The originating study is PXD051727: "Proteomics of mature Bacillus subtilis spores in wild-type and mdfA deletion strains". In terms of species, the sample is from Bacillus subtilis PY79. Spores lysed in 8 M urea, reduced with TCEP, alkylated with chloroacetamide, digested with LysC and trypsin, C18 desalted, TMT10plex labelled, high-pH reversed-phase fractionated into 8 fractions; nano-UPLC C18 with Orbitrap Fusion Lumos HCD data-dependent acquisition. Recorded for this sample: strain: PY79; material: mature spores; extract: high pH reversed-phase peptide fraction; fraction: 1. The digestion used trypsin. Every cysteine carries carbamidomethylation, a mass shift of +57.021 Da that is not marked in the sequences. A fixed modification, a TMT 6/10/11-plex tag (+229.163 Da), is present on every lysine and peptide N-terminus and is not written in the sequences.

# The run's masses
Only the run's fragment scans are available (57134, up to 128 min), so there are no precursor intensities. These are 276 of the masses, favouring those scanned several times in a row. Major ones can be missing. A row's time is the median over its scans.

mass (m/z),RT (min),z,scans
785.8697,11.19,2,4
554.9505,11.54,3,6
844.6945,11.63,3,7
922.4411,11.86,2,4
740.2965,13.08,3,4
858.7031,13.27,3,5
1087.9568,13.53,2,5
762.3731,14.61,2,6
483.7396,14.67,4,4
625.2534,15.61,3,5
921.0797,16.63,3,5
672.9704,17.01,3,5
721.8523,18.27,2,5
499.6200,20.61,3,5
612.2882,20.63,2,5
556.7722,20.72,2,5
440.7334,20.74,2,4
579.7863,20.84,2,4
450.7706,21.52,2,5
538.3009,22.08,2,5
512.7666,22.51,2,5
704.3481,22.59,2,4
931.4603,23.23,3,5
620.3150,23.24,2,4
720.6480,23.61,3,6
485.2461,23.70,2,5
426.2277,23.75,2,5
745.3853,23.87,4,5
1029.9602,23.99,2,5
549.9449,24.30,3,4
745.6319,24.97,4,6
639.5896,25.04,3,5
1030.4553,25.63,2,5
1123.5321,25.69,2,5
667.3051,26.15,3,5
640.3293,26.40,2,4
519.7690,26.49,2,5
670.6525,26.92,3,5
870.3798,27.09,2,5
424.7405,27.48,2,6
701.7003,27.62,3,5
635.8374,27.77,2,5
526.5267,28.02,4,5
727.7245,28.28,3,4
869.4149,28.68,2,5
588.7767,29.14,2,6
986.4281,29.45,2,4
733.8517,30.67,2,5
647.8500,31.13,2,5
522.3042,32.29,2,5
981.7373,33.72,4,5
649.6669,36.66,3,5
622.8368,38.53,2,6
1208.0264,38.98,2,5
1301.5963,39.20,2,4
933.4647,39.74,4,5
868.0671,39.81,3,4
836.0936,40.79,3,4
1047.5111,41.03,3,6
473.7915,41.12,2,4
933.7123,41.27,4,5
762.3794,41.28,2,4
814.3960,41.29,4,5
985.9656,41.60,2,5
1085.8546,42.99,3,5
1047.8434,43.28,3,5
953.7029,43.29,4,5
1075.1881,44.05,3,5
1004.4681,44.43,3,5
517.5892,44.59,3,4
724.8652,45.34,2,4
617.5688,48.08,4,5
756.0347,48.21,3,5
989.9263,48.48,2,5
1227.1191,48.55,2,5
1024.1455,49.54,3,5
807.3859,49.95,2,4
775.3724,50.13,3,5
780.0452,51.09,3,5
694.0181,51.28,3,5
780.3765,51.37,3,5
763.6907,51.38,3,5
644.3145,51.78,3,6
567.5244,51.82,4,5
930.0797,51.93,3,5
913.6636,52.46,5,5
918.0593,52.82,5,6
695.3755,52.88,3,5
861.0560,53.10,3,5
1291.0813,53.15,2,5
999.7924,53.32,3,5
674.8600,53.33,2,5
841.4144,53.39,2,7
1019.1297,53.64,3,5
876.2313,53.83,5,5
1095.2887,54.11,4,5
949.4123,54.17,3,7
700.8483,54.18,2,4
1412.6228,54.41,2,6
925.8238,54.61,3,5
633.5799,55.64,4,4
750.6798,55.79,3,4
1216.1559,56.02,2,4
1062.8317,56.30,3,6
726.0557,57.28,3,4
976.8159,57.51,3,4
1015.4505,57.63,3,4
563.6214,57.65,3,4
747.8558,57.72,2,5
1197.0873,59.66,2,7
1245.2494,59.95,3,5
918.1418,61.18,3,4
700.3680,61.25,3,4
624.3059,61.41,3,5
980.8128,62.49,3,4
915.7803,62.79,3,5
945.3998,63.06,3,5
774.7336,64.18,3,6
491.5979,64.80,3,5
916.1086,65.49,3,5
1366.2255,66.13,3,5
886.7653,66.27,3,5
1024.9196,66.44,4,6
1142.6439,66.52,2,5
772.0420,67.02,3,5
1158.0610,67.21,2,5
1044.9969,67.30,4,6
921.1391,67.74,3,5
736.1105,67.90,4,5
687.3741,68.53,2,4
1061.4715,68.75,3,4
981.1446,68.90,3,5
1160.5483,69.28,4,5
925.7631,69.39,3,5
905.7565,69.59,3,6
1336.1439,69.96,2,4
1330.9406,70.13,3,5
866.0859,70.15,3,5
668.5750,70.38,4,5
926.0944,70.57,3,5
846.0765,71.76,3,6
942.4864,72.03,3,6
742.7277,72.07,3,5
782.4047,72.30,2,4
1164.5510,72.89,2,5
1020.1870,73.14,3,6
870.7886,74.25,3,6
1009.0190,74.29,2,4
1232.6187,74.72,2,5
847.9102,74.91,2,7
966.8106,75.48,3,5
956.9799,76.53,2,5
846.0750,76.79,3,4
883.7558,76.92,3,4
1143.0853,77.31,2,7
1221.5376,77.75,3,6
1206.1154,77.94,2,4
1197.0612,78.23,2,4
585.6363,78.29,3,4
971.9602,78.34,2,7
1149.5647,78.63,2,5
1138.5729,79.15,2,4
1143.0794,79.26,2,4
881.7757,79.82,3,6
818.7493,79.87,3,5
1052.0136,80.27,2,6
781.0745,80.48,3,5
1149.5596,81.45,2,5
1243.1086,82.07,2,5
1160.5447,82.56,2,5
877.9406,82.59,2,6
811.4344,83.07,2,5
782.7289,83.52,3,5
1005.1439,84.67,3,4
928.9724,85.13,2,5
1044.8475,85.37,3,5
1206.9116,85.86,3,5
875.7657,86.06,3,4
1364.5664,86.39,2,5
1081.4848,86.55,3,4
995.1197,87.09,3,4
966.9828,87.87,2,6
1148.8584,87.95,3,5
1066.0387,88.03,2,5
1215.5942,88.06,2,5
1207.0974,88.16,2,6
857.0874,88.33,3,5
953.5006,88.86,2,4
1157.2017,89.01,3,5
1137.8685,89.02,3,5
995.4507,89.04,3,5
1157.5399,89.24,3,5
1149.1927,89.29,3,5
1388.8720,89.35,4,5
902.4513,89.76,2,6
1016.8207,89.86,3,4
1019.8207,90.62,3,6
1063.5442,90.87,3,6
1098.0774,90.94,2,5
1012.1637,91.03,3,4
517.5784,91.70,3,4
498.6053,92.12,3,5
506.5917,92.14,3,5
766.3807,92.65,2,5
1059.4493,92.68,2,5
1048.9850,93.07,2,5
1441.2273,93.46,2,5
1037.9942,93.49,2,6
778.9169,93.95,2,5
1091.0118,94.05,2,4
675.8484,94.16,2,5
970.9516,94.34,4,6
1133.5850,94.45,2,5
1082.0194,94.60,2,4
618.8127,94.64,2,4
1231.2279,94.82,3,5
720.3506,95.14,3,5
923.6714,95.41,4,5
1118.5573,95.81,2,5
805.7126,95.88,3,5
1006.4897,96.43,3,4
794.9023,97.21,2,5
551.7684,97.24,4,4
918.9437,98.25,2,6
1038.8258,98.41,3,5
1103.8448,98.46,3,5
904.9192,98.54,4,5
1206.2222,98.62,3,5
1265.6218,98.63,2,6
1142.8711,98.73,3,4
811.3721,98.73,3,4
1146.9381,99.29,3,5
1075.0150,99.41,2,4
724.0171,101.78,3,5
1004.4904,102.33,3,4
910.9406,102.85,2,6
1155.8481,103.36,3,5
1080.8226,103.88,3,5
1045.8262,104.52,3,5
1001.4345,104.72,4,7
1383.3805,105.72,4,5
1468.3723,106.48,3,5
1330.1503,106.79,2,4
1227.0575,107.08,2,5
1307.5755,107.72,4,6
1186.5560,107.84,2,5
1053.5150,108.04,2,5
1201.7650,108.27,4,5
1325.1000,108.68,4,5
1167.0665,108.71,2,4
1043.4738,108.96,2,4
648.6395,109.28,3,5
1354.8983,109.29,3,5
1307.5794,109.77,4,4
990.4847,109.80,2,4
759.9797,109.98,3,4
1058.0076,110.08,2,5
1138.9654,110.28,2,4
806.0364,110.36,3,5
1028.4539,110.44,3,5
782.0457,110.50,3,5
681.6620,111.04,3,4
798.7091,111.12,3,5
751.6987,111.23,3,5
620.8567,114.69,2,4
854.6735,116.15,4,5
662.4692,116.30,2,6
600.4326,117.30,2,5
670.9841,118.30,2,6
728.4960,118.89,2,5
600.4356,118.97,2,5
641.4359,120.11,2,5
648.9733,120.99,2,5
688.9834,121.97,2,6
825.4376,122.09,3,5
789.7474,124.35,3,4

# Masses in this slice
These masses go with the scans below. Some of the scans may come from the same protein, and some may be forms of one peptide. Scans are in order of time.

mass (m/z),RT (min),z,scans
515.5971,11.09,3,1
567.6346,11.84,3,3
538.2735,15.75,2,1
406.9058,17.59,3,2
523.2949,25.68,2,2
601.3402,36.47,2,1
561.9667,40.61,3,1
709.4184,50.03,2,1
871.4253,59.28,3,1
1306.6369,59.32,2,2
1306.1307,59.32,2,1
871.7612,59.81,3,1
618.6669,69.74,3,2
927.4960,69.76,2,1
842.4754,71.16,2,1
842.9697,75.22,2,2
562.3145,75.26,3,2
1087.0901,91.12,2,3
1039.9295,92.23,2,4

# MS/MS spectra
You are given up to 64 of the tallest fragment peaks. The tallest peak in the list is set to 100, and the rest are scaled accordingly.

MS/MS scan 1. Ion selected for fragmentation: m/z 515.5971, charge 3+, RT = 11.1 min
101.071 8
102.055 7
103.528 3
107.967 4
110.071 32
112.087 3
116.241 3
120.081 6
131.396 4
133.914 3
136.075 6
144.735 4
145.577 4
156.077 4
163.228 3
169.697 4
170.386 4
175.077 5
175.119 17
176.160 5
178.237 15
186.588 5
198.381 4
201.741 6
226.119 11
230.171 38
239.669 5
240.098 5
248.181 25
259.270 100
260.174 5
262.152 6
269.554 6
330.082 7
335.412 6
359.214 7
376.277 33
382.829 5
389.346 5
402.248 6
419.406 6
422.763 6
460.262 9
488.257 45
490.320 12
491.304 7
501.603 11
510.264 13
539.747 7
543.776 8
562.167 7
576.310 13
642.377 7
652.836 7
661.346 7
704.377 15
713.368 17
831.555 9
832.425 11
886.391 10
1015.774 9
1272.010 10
Ions assigned:
m/z 101.071: Q immonium
m/z 102.055: E immonium
m/z 112.087: R-NH3 immonium
m/z 175.119: y1
m/z 230.171: tag ion
m/z 262.152: y2
m/z 359.214: b1
m/z 460.262: a2
m/z 488.257: b2
m/z 576.310: y5
m/z 704.377: y6
m/z 713.368: b4
m/z 832.425: y7
Proposed sequence: EEPQQQNTVSR (confidence 0.90)
Protein: Cell division protein FtsZ (ftsZ, P17865)

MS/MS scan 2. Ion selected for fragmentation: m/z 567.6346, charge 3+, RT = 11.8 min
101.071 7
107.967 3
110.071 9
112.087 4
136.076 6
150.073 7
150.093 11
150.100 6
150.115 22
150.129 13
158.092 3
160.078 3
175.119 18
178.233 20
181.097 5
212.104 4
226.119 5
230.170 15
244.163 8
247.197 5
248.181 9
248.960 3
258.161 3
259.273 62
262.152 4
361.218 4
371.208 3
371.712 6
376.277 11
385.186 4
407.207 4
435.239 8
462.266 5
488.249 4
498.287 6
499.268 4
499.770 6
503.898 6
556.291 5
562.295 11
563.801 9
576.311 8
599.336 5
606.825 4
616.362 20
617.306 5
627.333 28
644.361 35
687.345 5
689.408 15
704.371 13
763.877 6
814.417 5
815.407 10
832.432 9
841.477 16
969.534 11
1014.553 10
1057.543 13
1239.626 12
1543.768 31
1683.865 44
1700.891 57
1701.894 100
Against scan 1, this peptide measures about 156.11 Da heavier. Shared peaks include scan 1's y1, y2, y5, y6 and y7. Moved by the same mass: that scan's b2 to 644.361 (b3 here).
Ions assigned:
m/z 101.071: Q immonium
m/z 112.087: R-NH3 immonium
m/z 158.092: y1-NH3
m/z 175.119: y1
m/z 230.170: tag ion
m/z 258.161: b2++
m/z 262.152: y2
m/z 361.218: y3
m/z 371.208: b4++
m/z 385.186: QQQ internal
m/z 435.239: b5++
m/z 462.266: y4
m/z 498.287: b2-NH3
m/z 499.268: b6++
m/z 576.311: y5
m/z 616.362: a3
m/z 627.333: b3-NH3
m/z 644.361: b3
m/z 687.345: y6-NH3
m/z 704.371: y6
m/z 814.417: y7-H2O
m/z 815.407: y7-NH3
m/z 832.432: y7
m/z 1057.543: y9
m/z 1239.626: b8
m/z 1700.891: precursor
m/z 1701.894: precursor 13C
Proposed sequence: REEPQQQNTVSR (confidence 0.99)
Protein: Cell division protein FtsZ (ftsZ, P17865)

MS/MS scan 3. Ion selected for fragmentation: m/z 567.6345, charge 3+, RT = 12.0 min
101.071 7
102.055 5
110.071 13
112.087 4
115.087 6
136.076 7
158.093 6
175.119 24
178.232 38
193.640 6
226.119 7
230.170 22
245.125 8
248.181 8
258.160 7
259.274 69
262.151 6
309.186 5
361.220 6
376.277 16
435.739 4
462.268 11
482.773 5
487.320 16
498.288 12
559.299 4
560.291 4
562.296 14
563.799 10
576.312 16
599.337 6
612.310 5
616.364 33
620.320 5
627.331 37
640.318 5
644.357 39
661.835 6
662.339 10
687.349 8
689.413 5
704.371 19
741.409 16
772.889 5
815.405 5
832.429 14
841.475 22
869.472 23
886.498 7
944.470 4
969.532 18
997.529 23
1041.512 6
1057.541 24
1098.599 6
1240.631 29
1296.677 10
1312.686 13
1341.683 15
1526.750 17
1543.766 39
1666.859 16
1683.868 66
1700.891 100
Same precursor as scan 2 and at about the same time. The peaks in common include that scan's y1, y2, y3, y4, y5, y6, y7 and y9.
Ions assigned:
m/z 101.071: Q immonium
m/z 102.055: E immonium
m/z 112.087: R-NH3 immonium
m/z 158.093: y1-NH3
m/z 175.119: y1
m/z 193.640: b1++
m/z 230.170: tag ion
m/z 245.125: y2-NH3
m/z 258.160: b2++
m/z 262.151: y2
m/z 361.220: y3
m/z 462.268: y4
m/z 487.320: a2
m/z 498.288: b2-NH3
m/z 576.312: y5
m/z 616.364: a3
m/z 620.320: b8++
m/z 627.331: b3-NH3
m/z 644.357: b3
m/z 661.835: b9-H2O++
m/z 687.349: y6-NH3
m/z 704.371: y6
m/z 741.409: b4
m/z 815.405: y7-NH3
m/z 832.429: y7
m/z 841.475: a5
m/z 869.472: b5
m/z 969.532: a6
m/z 997.529: b6
m/z 1057.541: y9
m/z 1700.891: precursor
Proposed sequence: REEPQQQNTVSR (confidence 0.99)
Protein: Cell division protein FtsZ (ftsZ, P17865)

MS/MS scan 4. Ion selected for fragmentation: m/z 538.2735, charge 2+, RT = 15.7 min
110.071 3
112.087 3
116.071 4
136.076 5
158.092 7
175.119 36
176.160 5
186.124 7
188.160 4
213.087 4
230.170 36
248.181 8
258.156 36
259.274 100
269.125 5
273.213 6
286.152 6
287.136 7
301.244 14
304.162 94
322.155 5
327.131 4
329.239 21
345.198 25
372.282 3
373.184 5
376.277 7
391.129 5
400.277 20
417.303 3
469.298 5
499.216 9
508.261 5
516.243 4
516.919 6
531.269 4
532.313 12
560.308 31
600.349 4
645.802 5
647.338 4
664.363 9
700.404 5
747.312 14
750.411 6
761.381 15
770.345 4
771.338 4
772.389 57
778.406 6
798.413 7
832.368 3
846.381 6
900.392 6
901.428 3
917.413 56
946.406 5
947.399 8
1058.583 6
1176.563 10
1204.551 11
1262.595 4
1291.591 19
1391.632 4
Ions assigned:
m/z 112.087: R-NH3 immonium
m/z 158.092: y1-NH3
m/z 175.119: y1
m/z 213.087: PD internal
m/z 230.170: tag ion
m/z 286.152: y2-H2O
m/z 287.136: y2-NH3
m/z 301.244: a1
m/z 304.162: y2
m/z 329.239: b1
m/z 372.282: a2
m/z 400.277: b2
m/z 499.216: y4-NH3
m/z 516.243: y4
m/z 532.313: a3
m/z 560.308: b3
m/z 747.312: y6
m/z 772.389: b5
m/z 901.428: b6
Proposed sequence: VACPDER (confidence 0.99)
Protein: 4-hydroxy-3-methylbut-2-en-1-yl diphosphate synthase (flavodoxin) (ispG, P54482)

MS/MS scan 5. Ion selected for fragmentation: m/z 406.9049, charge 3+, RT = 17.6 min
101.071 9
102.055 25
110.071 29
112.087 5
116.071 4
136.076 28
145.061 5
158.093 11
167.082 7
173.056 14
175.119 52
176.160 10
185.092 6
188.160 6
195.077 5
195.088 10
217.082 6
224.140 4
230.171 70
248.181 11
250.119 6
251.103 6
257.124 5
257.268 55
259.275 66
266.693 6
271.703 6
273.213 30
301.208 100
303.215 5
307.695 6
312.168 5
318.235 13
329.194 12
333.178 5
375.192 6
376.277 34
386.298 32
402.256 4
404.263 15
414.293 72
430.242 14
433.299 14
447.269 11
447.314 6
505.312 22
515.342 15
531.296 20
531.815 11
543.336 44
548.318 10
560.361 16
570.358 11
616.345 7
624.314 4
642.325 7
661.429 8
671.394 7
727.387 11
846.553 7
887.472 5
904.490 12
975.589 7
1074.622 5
Ions assigned: none made
Proposed sequence: no reliable match

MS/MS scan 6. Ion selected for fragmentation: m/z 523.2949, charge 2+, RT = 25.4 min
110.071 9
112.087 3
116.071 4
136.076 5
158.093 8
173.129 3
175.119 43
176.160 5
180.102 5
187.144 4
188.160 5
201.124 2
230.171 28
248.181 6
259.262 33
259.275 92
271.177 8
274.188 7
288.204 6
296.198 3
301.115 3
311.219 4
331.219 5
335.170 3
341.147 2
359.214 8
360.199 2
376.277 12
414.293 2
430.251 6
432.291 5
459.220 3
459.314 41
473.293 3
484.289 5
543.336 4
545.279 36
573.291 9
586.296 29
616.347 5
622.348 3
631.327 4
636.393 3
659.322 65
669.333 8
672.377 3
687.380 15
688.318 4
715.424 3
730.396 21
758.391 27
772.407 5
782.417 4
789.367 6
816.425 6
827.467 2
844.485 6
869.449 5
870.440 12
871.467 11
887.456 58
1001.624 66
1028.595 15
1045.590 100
Ions assigned:
m/z 112.087: R-NH3 immonium
m/z 158.093: y1-NH3
m/z 175.119: y1
m/z 230.171: tag ion
m/z 271.177: y2-NH3
m/z 288.204: y2
m/z 301.115: ADN internal
m/z 331.219: a1
m/z 359.214: b1
m/z 430.251: b2
m/z 484.289: y4-NH3
m/z 545.279: b3
m/z 616.347: y5
m/z 631.327: a4
m/z 659.322: b4
m/z 687.380: y6
m/z 730.396: a5
m/z 758.391: b5
m/z 871.467: b6
m/z 1045.590: precursor
Proposed sequence: EADNVLR (confidence 0.98)
Protein: Cell division protein FtsZ (ftsZ, P17865)

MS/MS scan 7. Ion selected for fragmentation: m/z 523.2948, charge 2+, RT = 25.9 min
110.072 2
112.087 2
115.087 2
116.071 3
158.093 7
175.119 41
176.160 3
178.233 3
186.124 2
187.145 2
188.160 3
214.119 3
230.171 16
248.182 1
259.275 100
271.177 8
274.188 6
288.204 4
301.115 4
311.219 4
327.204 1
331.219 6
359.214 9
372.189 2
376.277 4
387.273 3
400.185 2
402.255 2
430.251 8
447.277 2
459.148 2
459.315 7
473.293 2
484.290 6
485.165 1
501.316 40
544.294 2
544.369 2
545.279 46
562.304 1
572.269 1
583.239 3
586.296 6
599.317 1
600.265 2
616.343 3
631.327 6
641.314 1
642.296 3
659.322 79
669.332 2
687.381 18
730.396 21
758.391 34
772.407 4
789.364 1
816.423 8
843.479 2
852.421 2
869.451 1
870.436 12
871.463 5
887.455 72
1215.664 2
Same precursor as scan 6. The peaks in common include that scan's b2, b3, b4, b5, y1, y2, y5 and y6.
Ions assigned:
m/z 112.087: R-NH3 immonium
m/z 158.093: y1-NH3
m/z 175.119: y1
m/z 186.124: NV-CO internal
m/z 214.119: NV internal
m/z 230.171: tag ion
m/z 271.177: y2-NH3
m/z 288.204: y2
m/z 301.115: ADN internal
m/z 327.204: NVL internal
m/z 331.219: a1
m/z 359.214: b1
m/z 387.273: y3
m/z 400.185: ADNV internal
m/z 402.255: a2
m/z 430.251: b2
m/z 484.290: y4-NH3
m/z 501.316: y4
m/z 545.279: b3
m/z 599.317: y5-NH3
m/z 616.343: y5
m/z 631.327: a4
m/z 641.314: b4-H2O
m/z 642.296: b4-NH3
m/z 659.322: b4
m/z 687.381: y6
m/z 730.396: a5
m/z 758.391: b5
Proposed sequence: EADNVLR (confidence 0.99)
Protein: Cell division protein FtsZ (ftsZ, P17865)

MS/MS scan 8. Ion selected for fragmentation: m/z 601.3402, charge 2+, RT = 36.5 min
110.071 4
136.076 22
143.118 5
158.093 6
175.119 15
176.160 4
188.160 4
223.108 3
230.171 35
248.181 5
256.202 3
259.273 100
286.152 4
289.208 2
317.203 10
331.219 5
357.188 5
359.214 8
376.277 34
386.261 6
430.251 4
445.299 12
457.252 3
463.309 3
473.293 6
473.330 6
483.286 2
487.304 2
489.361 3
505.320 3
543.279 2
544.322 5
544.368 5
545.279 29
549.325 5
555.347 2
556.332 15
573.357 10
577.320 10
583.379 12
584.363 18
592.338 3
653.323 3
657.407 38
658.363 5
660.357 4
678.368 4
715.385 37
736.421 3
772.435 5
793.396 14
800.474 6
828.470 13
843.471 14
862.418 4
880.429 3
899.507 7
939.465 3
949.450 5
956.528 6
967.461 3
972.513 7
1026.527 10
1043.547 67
Ions assigned:
m/z 158.093: y1-NH3
m/z 175.119: y1
m/z 230.171: tag ion
m/z 286.152: y3-NH3
m/z 331.219: a1
m/z 357.188: y4-NH3
m/z 359.214: b1
m/z 430.251: b2
m/z 487.304: y5
m/z 544.322: y6
m/z 545.279: b3
m/z 592.338: precursor-H2O++
m/z 657.407: y7
m/z 658.363: b4
m/z 715.385: b5
m/z 772.435: y8
m/z 800.474: a6
m/z 828.470: b6
m/z 843.471: y9
m/z 899.507: b7
m/z 956.528: b8
Proposed sequence: EADIGIAGAR (confidence 0.99)
Protein: 4-hydroxy-3-methylbut-2-en-1-yl diphosphate synthase (flavodoxin) (ispG, P54482)

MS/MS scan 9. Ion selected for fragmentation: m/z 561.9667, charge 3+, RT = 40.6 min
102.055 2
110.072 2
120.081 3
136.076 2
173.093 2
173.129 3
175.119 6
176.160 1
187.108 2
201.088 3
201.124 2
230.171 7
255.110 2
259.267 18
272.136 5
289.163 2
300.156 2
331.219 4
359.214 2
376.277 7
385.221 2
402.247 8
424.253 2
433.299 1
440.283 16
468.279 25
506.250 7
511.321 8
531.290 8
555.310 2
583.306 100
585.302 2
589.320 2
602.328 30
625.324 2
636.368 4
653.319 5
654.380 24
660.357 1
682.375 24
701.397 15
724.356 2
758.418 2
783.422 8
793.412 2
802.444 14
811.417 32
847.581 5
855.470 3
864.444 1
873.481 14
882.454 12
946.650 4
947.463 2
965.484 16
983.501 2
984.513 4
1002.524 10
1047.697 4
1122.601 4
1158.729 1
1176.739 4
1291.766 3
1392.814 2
Ions assigned:
m/z 102.055: E immonium
m/z 110.072: H immonium
m/z 173.093: AT internal
m/z 173.129: TV-CO internal
m/z 175.119: y1
m/z 201.088: EA internal
m/z 201.124: TV internal
m/z 230.171: tag ion
m/z 272.136: y2-NH3
m/z 289.163: y2
m/z 300.156: VEA internal
m/z 331.219: b1
m/z 385.221: y3-NH3
m/z 402.247: y3
m/z 440.283: a2
m/z 468.279: b2
m/z 531.290: y4
m/z 555.310: a3
m/z 583.306: b3
m/z 585.302: y5-NH3
m/z 602.328: y5
m/z 654.380: a4
m/z 682.375: b4
m/z 701.397: y6
m/z 783.422: a5
m/z 793.412: b5-H2O
m/z 802.444: y7
m/z 811.417: b5
m/z 855.470: y8-H2O
m/z 864.444: b6-H2O
m/z 873.481: y8
m/z 882.454: b6
m/z 965.484: b7-H2O
m/z 983.501: b7
m/z 984.513: y9-H2O
m/z 1002.524: y9
Proposed sequence: THDVEATVAEINR (confidence 0.99)
Protein: 4-hydroxy-3-methylbut-2-en-1-yl diphosphate synthase (flavodoxin) (ispG, P54482)

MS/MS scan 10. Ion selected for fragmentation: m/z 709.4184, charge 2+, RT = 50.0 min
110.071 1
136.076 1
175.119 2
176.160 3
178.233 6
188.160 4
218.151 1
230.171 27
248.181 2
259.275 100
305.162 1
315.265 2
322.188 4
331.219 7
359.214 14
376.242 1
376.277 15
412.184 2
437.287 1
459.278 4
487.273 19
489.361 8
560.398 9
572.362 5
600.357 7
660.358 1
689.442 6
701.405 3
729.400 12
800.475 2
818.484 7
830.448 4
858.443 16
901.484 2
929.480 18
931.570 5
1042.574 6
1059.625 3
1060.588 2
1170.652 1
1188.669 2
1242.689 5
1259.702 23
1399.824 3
Ions assigned:
m/z 230.171: tag ion
m/z 331.219: a1
m/z 359.214: b1
m/z 376.277: y1
m/z 459.278: a2
m/z 487.273: b2
m/z 489.361: y2
m/z 560.398: y3
m/z 572.362: a3
m/z 600.357: b3
m/z 689.442: y4
m/z 701.405: a4
m/z 729.400: b4
m/z 800.475: y5-H2O
m/z 818.484: y5
m/z 830.448: a5
m/z 858.443: b5
m/z 901.484: a6
m/z 929.480: b6
m/z 931.570: y6
m/z 1042.574: b7
m/z 1059.625: y7
Proposed sequence: EQIEEALK (confidence 0.99)
Protein: Cell division protein FtsZ (ftsZ, P17865)

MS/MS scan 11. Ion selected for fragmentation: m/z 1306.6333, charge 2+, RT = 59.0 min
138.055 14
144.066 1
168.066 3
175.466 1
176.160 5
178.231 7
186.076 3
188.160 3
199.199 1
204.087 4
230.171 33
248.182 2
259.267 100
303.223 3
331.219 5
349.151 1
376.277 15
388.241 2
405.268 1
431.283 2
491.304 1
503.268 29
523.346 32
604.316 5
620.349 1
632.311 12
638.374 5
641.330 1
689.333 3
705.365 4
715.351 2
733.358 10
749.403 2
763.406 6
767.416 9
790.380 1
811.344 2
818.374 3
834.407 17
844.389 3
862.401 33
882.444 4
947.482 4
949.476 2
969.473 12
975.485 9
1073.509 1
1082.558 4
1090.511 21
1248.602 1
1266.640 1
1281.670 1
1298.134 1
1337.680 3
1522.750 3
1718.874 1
Ions assigned:
m/z 230.171: tag ion
m/z 303.223: a1
m/z 331.219: b1
m/z 376.277: y1
m/z 388.241: b2
m/z 503.268: b3
m/z 523.346: y2
m/z 604.316: a4
m/z 632.311: b4
m/z 638.374: y3
m/z 705.365: a5
m/z 715.351: b5-H2O
m/z 733.358: b5
m/z 749.403: y4-H2O
m/z 767.416: y4
m/z 834.407: a6
m/z 844.389: b6-H2O
m/z 862.401: b6
m/z 882.444: y5
m/z 969.473: y6
m/z 975.485: b7
m/z 1082.558: y7
m/z 1090.511: b8
m/z 1298.134: precursor-NH3++
m/z 1337.680: y10
m/z 1522.750: y12
Proposed sequence: TGDETEIN(deam)GQGPTISDEDFK (confidence 0.90)
Protein: 1-phosphofructokinase (fruK, O31714)

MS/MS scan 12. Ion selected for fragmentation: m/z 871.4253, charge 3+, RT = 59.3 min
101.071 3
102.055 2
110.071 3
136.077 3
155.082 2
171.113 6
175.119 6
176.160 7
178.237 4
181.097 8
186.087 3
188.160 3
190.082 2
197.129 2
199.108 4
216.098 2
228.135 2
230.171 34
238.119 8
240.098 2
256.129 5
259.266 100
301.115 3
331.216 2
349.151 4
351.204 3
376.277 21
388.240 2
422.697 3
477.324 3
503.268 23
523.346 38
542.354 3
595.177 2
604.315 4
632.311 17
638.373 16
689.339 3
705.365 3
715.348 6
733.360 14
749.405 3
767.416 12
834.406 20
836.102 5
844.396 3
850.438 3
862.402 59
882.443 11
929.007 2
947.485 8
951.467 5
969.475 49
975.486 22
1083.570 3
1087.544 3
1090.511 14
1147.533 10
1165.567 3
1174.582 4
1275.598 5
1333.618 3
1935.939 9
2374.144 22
Same neutral mass as scan 11, in a different charge state and at about the same time. Shared peaks include that scan's b7, b8, y1, y2, y3, y4, y5 and y6.
Ions assigned:
m/z 101.071: Q immonium
m/z 102.055: E immonium
m/z 155.082: GP internal
m/z 171.113: PT-CO internal
m/z 181.097: PT-H2O internal
m/z 186.087: GQ internal
m/z 199.108: PT internal
m/z 230.171: tag ion
m/z 238.119: GPT-H2O internal
m/z 256.129: GPT internal
m/z 301.115: N(deam)GQ internal
m/z 331.216: b1
m/z 376.277: y1
m/z 388.240: b2
m/z 503.268: b3
m/z 523.346: y2
m/z 604.315: a4
m/z 632.311: b4
m/z 638.373: y3
m/z 705.365: a5
m/z 715.348: b5-H2O
m/z 733.360: b5
m/z 749.405: y4-H2O
m/z 767.416: y4
m/z 834.406: a6
m/z 844.396: b6-H2O
m/z 862.402: b6
m/z 882.443: y5
m/z 947.485: a7
m/z 951.467: y6-H2O
m/z 969.475: y6
m/z 975.486: b7
m/z 1090.511: b8
m/z 1147.533: b9
m/z 1275.598: b10
Proposed sequence: TGDETEIN(deam)GQGPTISDEDFK (confidence 0.99)
Protein: 1-phosphofructokinase (fruK, O31714)

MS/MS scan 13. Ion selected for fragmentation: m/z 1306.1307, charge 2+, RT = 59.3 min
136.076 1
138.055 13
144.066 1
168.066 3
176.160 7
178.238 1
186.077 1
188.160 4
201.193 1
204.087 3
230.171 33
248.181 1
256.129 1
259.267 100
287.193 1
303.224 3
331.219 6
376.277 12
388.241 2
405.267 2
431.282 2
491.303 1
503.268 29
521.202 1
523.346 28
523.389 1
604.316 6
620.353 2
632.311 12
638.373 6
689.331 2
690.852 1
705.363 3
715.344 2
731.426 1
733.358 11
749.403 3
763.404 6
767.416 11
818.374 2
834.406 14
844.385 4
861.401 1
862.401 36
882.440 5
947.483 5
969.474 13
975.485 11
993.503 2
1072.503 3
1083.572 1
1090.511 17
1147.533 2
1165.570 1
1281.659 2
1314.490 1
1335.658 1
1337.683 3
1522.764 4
Against scan 11, this peptide measures about 1.01 Da lighter. Shared peaks include that scan's y1, y2, y3, y4, y5, y6, y10 and y12.
Ions assigned:
m/z 230.171: tag ion
m/z 256.129: GPT internal
m/z 303.224: a1
m/z 331.219: b1
m/z 376.277: y1
m/z 388.241: b2
m/z 503.268: b3
m/z 523.346: y2
m/z 604.316: a4
m/z 632.311: b4
m/z 638.373: y3
m/z 705.363: a5
m/z 715.344: b5-H2O
m/z 733.358: b5
m/z 749.403: y4-H2O
m/z 767.416: y4
m/z 834.406: a6
m/z 844.385: b6-H2O
m/z 862.401: b6
m/z 882.440: y5
m/z 969.474: y6
m/z 975.485: b7
m/z 1072.503: b8-NH3
m/z 1337.683: y10
m/z 1522.764: y12
Proposed sequence: TGDETEINGQGPTISDEDFK (confidence 0.90)
Protein: 1-phosphofructokinase (fruK, O31714)

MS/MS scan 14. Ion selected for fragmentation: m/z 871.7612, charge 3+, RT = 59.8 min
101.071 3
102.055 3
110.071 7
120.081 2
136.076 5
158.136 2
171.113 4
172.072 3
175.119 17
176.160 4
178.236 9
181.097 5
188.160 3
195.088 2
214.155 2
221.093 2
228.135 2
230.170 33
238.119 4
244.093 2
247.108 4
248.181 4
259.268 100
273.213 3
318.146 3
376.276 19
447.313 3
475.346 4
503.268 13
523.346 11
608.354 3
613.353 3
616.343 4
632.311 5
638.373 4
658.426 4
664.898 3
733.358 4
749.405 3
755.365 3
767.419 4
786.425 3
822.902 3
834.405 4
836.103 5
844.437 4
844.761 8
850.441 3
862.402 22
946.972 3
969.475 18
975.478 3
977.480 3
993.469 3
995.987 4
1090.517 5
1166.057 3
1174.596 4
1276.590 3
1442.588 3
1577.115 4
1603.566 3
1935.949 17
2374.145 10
Ions assigned:
m/z 101.071: Q immonium
m/z 102.055: E immonium
m/z 120.081: F immonium
m/z 230.170: tag ion
m/z 376.276: y1
m/z 503.268: b3
m/z 523.346: y2
m/z 632.311: b4
m/z 638.373: y3
m/z 733.358: b5
m/z 749.405: y4-H2O
m/z 767.419: y4
m/z 834.405: a6
m/z 862.402: b6
m/z 969.475: y6
m/z 975.478: b7
m/z 1090.517: b8
Proposed sequence: TGDETEIN(deam)GQGPTISDEDFK at M+1 (confidence 0.90)
Protein: 1-phosphofructokinase (fruK, O31714)

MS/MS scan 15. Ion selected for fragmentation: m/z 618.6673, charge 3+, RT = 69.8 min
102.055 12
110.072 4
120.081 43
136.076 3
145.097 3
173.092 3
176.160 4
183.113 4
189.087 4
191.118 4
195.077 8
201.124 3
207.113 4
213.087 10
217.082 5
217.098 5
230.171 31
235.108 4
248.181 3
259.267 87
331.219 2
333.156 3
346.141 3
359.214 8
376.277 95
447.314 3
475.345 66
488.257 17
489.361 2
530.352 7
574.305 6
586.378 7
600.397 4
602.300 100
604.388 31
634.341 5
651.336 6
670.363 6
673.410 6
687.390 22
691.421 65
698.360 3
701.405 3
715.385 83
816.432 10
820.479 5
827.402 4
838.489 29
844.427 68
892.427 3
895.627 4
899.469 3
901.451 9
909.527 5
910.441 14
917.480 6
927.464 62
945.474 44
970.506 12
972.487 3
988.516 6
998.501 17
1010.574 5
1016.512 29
Ions assigned:
m/z 102.055: E immonium
m/z 120.081: F immonium
m/z 145.097: TA-CO internal
m/z 173.092: TA internal
m/z 189.087: SE-CO internal
m/z 207.113: FS-CO internal
m/z 217.082: SE internal
m/z 217.098: FS-H2O internal
m/z 230.171: tag ion
m/z 235.108: FS internal
m/z 331.219: a1
m/z 359.214: b1
m/z 376.277: y1
m/z 475.345: y2
m/z 488.257: b2
m/z 574.305: a3
m/z 586.378: y3-H2O
m/z 602.300: b3
m/z 604.388: y3
m/z 673.410: y4-H2O
m/z 687.390: a4
m/z 691.421: y4
m/z 698.360: b4-NH3
m/z 715.385: b4
m/z 816.432: a5
m/z 820.479: y5-H2O
m/z 827.402: b5-NH3
m/z 838.489: y5
m/z 844.427: b5
m/z 909.527: y6
m/z 917.480: a6
m/z 927.464: b6-H2O
m/z 945.474: b6
m/z 988.516: a7
m/z 998.501: b7-H2O
m/z 1010.574: y7
m/z 1016.512: b7
Proposed sequence: EENLETAFSEVK (confidence 0.99)
Protein: 1-phosphofructokinase (fruK, O31714)

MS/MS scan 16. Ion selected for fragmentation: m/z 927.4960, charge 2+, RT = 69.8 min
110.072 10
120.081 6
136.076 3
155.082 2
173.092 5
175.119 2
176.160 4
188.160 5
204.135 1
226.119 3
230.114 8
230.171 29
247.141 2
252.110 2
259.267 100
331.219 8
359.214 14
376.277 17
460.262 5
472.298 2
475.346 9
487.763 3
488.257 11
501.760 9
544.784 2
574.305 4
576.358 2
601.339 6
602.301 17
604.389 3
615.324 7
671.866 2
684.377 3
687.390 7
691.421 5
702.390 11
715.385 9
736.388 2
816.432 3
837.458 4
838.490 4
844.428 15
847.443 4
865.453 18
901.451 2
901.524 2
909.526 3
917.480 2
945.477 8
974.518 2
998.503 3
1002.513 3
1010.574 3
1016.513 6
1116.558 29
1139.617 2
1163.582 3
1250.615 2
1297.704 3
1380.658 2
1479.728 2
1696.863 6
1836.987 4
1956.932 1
Same neutral mass as scan 15, at another charge and at about the same time. Recurring here: scan 15's b7, y1, y2, y3, y4, y5, y6 and y7.
Ions assigned:
m/z 120.081: F immonium
m/z 230.171: tag ion
m/z 331.219: a1
m/z 359.214: b1
m/z 376.277: y1
m/z 460.262: a2
m/z 475.346: y2
m/z 488.257: b2
m/z 574.305: a3
m/z 602.301: b3
m/z 604.389: y3
m/z 687.390: a4
m/z 691.421: y4
m/z 715.385: b4
m/z 816.432: a5
m/z 838.490: y5
m/z 844.428: b5
m/z 909.526: y6
m/z 917.480: a6
m/z 945.477: b6
m/z 998.503: b7-H2O
m/z 1010.574: y7
m/z 1016.513: b7
m/z 1139.617: y8
m/z 1163.582: b8
m/z 1250.615: b9
Proposed sequence: EENLETAFSEVK (confidence 0.99)
Protein: 1-phosphofructokinase (fruK, O31714)

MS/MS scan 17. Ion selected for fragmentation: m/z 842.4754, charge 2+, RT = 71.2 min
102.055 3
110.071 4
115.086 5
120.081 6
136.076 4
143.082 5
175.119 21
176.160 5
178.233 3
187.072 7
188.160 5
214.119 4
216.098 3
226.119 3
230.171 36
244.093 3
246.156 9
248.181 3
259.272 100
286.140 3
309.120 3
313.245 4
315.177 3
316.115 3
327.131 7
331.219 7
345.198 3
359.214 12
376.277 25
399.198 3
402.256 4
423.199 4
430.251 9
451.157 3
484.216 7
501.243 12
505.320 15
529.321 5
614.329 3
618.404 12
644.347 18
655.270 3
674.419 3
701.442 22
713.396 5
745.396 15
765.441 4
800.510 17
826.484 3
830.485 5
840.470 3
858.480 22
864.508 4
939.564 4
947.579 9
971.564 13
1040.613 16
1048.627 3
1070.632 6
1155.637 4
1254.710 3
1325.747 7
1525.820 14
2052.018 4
Ions assigned:
m/z 102.055: E immonium
m/z 175.119: y1
m/z 230.171: tag ion
m/z 286.140: AVD internal
m/z 327.131: PND internal
m/z 331.219: a1
m/z 359.214: b1
m/z 402.256: a2
m/z 430.251: b2
m/z 484.216: y4-NH3
m/z 501.243: y4
m/z 529.321: b3
m/z 614.329: y5
m/z 644.347: b4
m/z 713.396: y6
m/z 745.396: b5
m/z 826.484: y7
m/z 830.485: a6
m/z 840.470: b6-H2O
m/z 858.480: b6
m/z 939.564: y8
m/z 971.564: b7
m/z 1040.613: y9
m/z 1070.632: b8
m/z 1155.637: y10
m/z 1254.710: y11
m/z 1325.747: y12
Proposed sequence: EAVDTLIVIPNDR (confidence 0.99)
Protein: Cell division protein FtsZ (ftsZ, P17865)

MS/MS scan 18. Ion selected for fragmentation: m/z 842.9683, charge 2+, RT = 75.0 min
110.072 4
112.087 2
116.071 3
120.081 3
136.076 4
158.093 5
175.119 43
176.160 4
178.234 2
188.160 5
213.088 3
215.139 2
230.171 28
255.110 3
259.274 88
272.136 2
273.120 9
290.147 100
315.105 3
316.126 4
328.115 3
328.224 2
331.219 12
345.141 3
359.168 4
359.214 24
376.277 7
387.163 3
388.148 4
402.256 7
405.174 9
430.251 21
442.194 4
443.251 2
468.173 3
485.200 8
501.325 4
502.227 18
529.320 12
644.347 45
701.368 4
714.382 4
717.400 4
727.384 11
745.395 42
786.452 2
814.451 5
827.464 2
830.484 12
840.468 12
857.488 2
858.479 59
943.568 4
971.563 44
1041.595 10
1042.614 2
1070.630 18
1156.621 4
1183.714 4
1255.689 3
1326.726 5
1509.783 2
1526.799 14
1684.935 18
Compared with scan 17, this peptide measures about 0.99 Da heavier. The peaks in common include that scan's b2, b3, b4, b5, b6, b7, b8 and y1. Moved by the same mass: that scan's y4 to 502.227, y6 to 714.382, y7 to 827.464, y9 to 1041.595, y10 to 1156.621.
Ions assigned:
m/z 112.087: R-NH3 immonium
m/z 158.093: y1-NH3
m/z 175.119: y1
m/z 213.088: PN(deam) internal
m/z 215.139: TL internal
m/z 230.171: tag ion
m/z 272.136: y2-H2O
m/z 273.120: y2-NH3
m/z 290.147: y2
m/z 328.115: PN(deam)D internal
m/z 328.224: TLI internal
m/z 331.219: a1
m/z 359.214: b1
m/z 387.163: y3-H2O
m/z 388.148: y3-NH3
m/z 402.256: a2
m/z 405.174: y3
m/z 430.251: b2
m/z 443.251: DTLI internal
m/z 485.200: y4-NH3
m/z 501.325: a3
m/z 502.227: y4
m/z 529.320: b3
m/z 644.347: b4
m/z 714.382: y6
m/z 717.400: a5
m/z 727.384: b5-H2O
m/z 745.395: b5
m/z 827.464: y7
m/z 830.484: a6
m/z 840.468: b6-H2O
m/z 858.479: b6
m/z 943.568: a7
m/z 971.563: b7
m/z 1041.595: y9
m/z 1070.630: b8
m/z 1156.621: y10
m/z 1183.714: b9
m/z 1255.689: y11
m/z 1326.726: y12
m/z 1684.935: precursor
Proposed sequence: EAVDTLIVIPN(deam)DR (confidence 0.99)
Protein: Cell division protein FtsZ (ftsZ, P17865)

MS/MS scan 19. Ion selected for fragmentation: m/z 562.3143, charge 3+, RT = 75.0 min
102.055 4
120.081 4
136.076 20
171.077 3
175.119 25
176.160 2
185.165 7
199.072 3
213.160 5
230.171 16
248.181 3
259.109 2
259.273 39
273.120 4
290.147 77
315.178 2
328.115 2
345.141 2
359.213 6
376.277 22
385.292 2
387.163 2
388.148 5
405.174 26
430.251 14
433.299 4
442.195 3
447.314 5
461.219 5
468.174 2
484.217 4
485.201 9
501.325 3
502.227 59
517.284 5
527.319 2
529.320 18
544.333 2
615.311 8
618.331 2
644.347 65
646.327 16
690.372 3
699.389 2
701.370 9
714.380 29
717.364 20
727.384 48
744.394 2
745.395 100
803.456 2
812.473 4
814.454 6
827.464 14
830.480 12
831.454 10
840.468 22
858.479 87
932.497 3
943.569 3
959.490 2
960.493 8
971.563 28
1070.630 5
Same neutral mass as scan 18, in a different charge state and at about the same time. The peaks in common include scan 18's b7, b8, y1, y2, y3, y4, y6 and y7.
Ions assigned:
m/z 102.055: E immonium
m/z 175.119: y1
m/z 185.165: IV-CO internal
m/z 213.160: IV internal
m/z 230.171: tag ion
m/z 273.120: y2-NH3
m/z 290.147: y2
m/z 328.115: PN(deam)D internal
m/z 359.213: b1
m/z 387.163: y3-H2O
m/z 388.148: y3-NH3
m/z 405.174: y3
m/z 430.251: b2
m/z 484.217: y4-H2O
m/z 485.201: y4-NH3
m/z 501.325: a3
m/z 502.227: y4
m/z 529.320: b3
m/z 615.311: y5
m/z 644.347: b4
m/z 714.380: y6
m/z 727.384: b5-H2O
m/z 745.395: b5
m/z 827.464: y7
m/z 830.480: a6
m/z 840.468: b6-H2O
m/z 858.479: b6
m/z 943.569: a7
m/z 971.563: b7
m/z 1070.630: b8
Proposed sequence: EAVDTLIVIPN(deam)DR (confidence 0.99)
Protein: Cell division protein FtsZ (ftsZ, P17865)

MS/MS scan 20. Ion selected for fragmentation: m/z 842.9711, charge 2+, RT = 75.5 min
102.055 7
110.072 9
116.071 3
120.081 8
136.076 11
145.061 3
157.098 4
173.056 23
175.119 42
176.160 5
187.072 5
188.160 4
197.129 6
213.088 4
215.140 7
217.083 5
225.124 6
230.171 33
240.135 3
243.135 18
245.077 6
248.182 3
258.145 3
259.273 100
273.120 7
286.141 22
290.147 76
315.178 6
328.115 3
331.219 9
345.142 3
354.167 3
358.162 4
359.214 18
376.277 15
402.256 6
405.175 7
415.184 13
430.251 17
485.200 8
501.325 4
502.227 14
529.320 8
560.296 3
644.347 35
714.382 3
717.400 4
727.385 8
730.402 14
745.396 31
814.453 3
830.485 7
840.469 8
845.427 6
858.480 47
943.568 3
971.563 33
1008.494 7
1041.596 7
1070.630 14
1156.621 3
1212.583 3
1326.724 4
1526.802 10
Same precursor as scan 18. Recurring here: that scan's y1, y2, y3, y4, y6, y9, y10 and y12.
Ions assigned:
m/z 102.055: E immonium
m/z 175.119: y1
m/z 197.129: TL-H2O internal
m/z 213.088: PN(deam) internal
m/z 215.140: TL internal
m/z 217.083: DT internal
m/z 230.171: tag ion
m/z 273.120: y2-NH3
m/z 286.141: AVD internal
m/z 290.147: y2
m/z 328.115: PN(deam)D internal
m/z 331.219: a1
m/z 359.214: b1
m/z 402.256: a2
m/z 405.175: y3
m/z 430.251: b2
m/z 485.200: y4-NH3
m/z 501.325: a3
m/z 502.227: y4
m/z 529.320: b3
m/z 644.347: b4
m/z 714.382: y6
m/z 717.400: a5
m/z 727.385: b5-H2O
m/z 745.396: b5
m/z 830.485: a6
m/z 840.469: b6-H2O
m/z 858.480: b6
m/z 943.568: a7
m/z 971.563: b7
m/z 1041.596: y9
m/z 1070.630: b8
m/z 1156.621: y10
m/z 1326.724: y12
Proposed sequence: EAVDTLIVIPN(deam)DR (confidence 0.99)
Protein: Cell division protein FtsZ (ftsZ, P17865)

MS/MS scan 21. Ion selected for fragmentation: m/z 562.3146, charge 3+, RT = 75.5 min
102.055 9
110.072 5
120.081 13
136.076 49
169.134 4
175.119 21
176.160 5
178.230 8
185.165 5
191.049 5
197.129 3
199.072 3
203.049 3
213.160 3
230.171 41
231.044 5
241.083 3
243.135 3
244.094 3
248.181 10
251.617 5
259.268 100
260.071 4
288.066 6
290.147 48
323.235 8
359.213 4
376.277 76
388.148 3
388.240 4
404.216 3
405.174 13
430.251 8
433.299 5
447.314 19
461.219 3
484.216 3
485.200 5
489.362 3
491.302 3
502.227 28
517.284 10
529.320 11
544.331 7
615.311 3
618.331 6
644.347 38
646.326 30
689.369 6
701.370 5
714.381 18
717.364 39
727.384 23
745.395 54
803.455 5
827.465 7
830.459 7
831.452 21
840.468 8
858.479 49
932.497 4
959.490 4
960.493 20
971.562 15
The same neutral mass as scan 18, at another charge. Shared peaks include that scan's b6, b7, y1, y2, y3, y4, y6 and y7.
Ions assigned:
m/z 102.055: E immonium
m/z 175.119: y1
m/z 230.171: tag ion
m/z 251.617: y4++
m/z 290.147: y2
m/z 359.213: b1
m/z 388.148: y3-NH3
m/z 405.174: y3
m/z 430.251: b2
m/z 484.216: y4-H2O
m/z 485.200: y4-NH3
m/z 502.227: y4
m/z 529.320: b3
m/z 615.311: y5
m/z 644.347: b4
m/z 714.381: y6
m/z 727.384: b5-H2O
m/z 745.395: b5
m/z 827.465: y7
m/z 840.468: b6-H2O
m/z 858.479: b6
m/z 971.562: b7
Proposed sequence: EAVDTLIVIPN(deam)DR (confidence 0.99)
Protein: Cell division protein FtsZ (ftsZ, P17865)

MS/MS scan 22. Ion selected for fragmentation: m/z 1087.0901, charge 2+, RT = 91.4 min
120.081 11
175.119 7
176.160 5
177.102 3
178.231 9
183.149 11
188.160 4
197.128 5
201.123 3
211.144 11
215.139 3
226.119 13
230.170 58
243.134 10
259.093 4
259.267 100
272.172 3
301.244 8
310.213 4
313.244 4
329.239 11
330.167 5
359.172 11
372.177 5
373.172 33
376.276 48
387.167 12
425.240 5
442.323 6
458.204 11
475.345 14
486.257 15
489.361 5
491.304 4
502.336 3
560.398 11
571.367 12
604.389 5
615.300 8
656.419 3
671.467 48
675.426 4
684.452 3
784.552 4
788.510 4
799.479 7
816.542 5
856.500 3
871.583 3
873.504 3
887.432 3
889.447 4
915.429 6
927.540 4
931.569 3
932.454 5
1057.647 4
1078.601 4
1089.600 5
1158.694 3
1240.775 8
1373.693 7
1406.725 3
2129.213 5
Ions assigned:
m/z 230.170: tag ion
m/z 301.244: a1
m/z 329.239: b1
m/z 376.276: y1
m/z 489.361: y2
m/z 604.389: y3
m/z 675.426: y4
m/z 788.510: y5
Proposed sequence: VACPDERAANAIADIK at M+1 (confidence 0.50) or VACPDERAAN(deam)AIADIK (confidence 0.10) or PESGM(ox)LPEALDIAEVK (confidence 0.05) or something else (confidence 0.35)
Protein: 4-hydroxy-3-methylbut-2-en-1-yl diphosphate synthase (flavodoxin) (ispG, P54482), if the peptide is right

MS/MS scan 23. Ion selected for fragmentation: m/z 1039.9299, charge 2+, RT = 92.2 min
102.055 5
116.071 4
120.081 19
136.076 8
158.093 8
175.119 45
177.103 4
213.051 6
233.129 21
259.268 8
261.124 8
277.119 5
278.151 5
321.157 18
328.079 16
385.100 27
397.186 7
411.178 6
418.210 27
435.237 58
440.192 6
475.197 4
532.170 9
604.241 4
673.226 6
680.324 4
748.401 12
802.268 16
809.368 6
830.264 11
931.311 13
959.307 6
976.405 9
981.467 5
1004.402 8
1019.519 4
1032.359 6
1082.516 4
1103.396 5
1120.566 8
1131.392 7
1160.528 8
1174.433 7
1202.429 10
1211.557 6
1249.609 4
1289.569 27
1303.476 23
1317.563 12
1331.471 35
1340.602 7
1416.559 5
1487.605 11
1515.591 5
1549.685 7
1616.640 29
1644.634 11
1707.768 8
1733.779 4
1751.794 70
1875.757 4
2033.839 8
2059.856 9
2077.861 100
Ions assigned: none made
Proposed sequence: unassigned

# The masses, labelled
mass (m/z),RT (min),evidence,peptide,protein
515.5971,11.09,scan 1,EEPQQQNTVSR,ftsZ
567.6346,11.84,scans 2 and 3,REEPQQQNTVSR,ftsZ
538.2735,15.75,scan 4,VACPDER,ispG
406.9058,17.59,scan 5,not assigned,-
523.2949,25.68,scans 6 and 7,EADNVLR,ftsZ
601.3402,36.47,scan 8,EADIGIAGAR,ispG
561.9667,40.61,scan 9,THDVEATVAEINR,ispG
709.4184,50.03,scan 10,EQIEEALK,ftsZ
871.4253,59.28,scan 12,TGDETEIN(deam)GQGPTISDEDFK,fruK
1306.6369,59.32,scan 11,TGDETEIN(deam)GQGPTISDEDFK,fruK
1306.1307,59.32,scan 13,TGDETEINGQGPTISDEDFK,fruK
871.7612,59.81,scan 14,TGDETEIN(deam)GQGPTISDEDFK at M+1,fruK
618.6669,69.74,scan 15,EENLETAFSEVK,fruK
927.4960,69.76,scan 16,EENLETAFSEVK,fruK
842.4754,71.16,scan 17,EAVDTLIVIPNDR,ftsZ
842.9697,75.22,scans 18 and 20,EAVDTLIVIPN(deam)DR,ftsZ
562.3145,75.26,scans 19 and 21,EAVDTLIVIPN(deam)DR,ftsZ
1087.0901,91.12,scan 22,VACPDERAANAIADIK at M+1 (only a guess),"ispG, if the peptide is right"
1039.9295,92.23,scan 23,not assigned,-

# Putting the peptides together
- Scans 1, 2, 3, 6, 7, 10, 17, 18, 19, 20 and 21: 5 peptides of Cell division protein FtsZ (ftsZ, P17865). These scans cover residues 87-94, 156-168, 185-191 and 348-359 of its 382 residues.
- Scans 4, 8 and 9: 3 peptides of 4-hydroxy-3-methylbut-2-en-1-yl diphosphate synthase (flavodoxin) (ispG, P54482). These scans cover residues 38-50, 61-67 and 315-324 of its 377 residues. Scan 22 may belong here too.
- Scans 11, 12, 13, 14, 15 and 16: 2 peptides of 1-phosphofructokinase (fruK, O31714). These scans cover residues 73-84 and 95-114 of its 303 residues.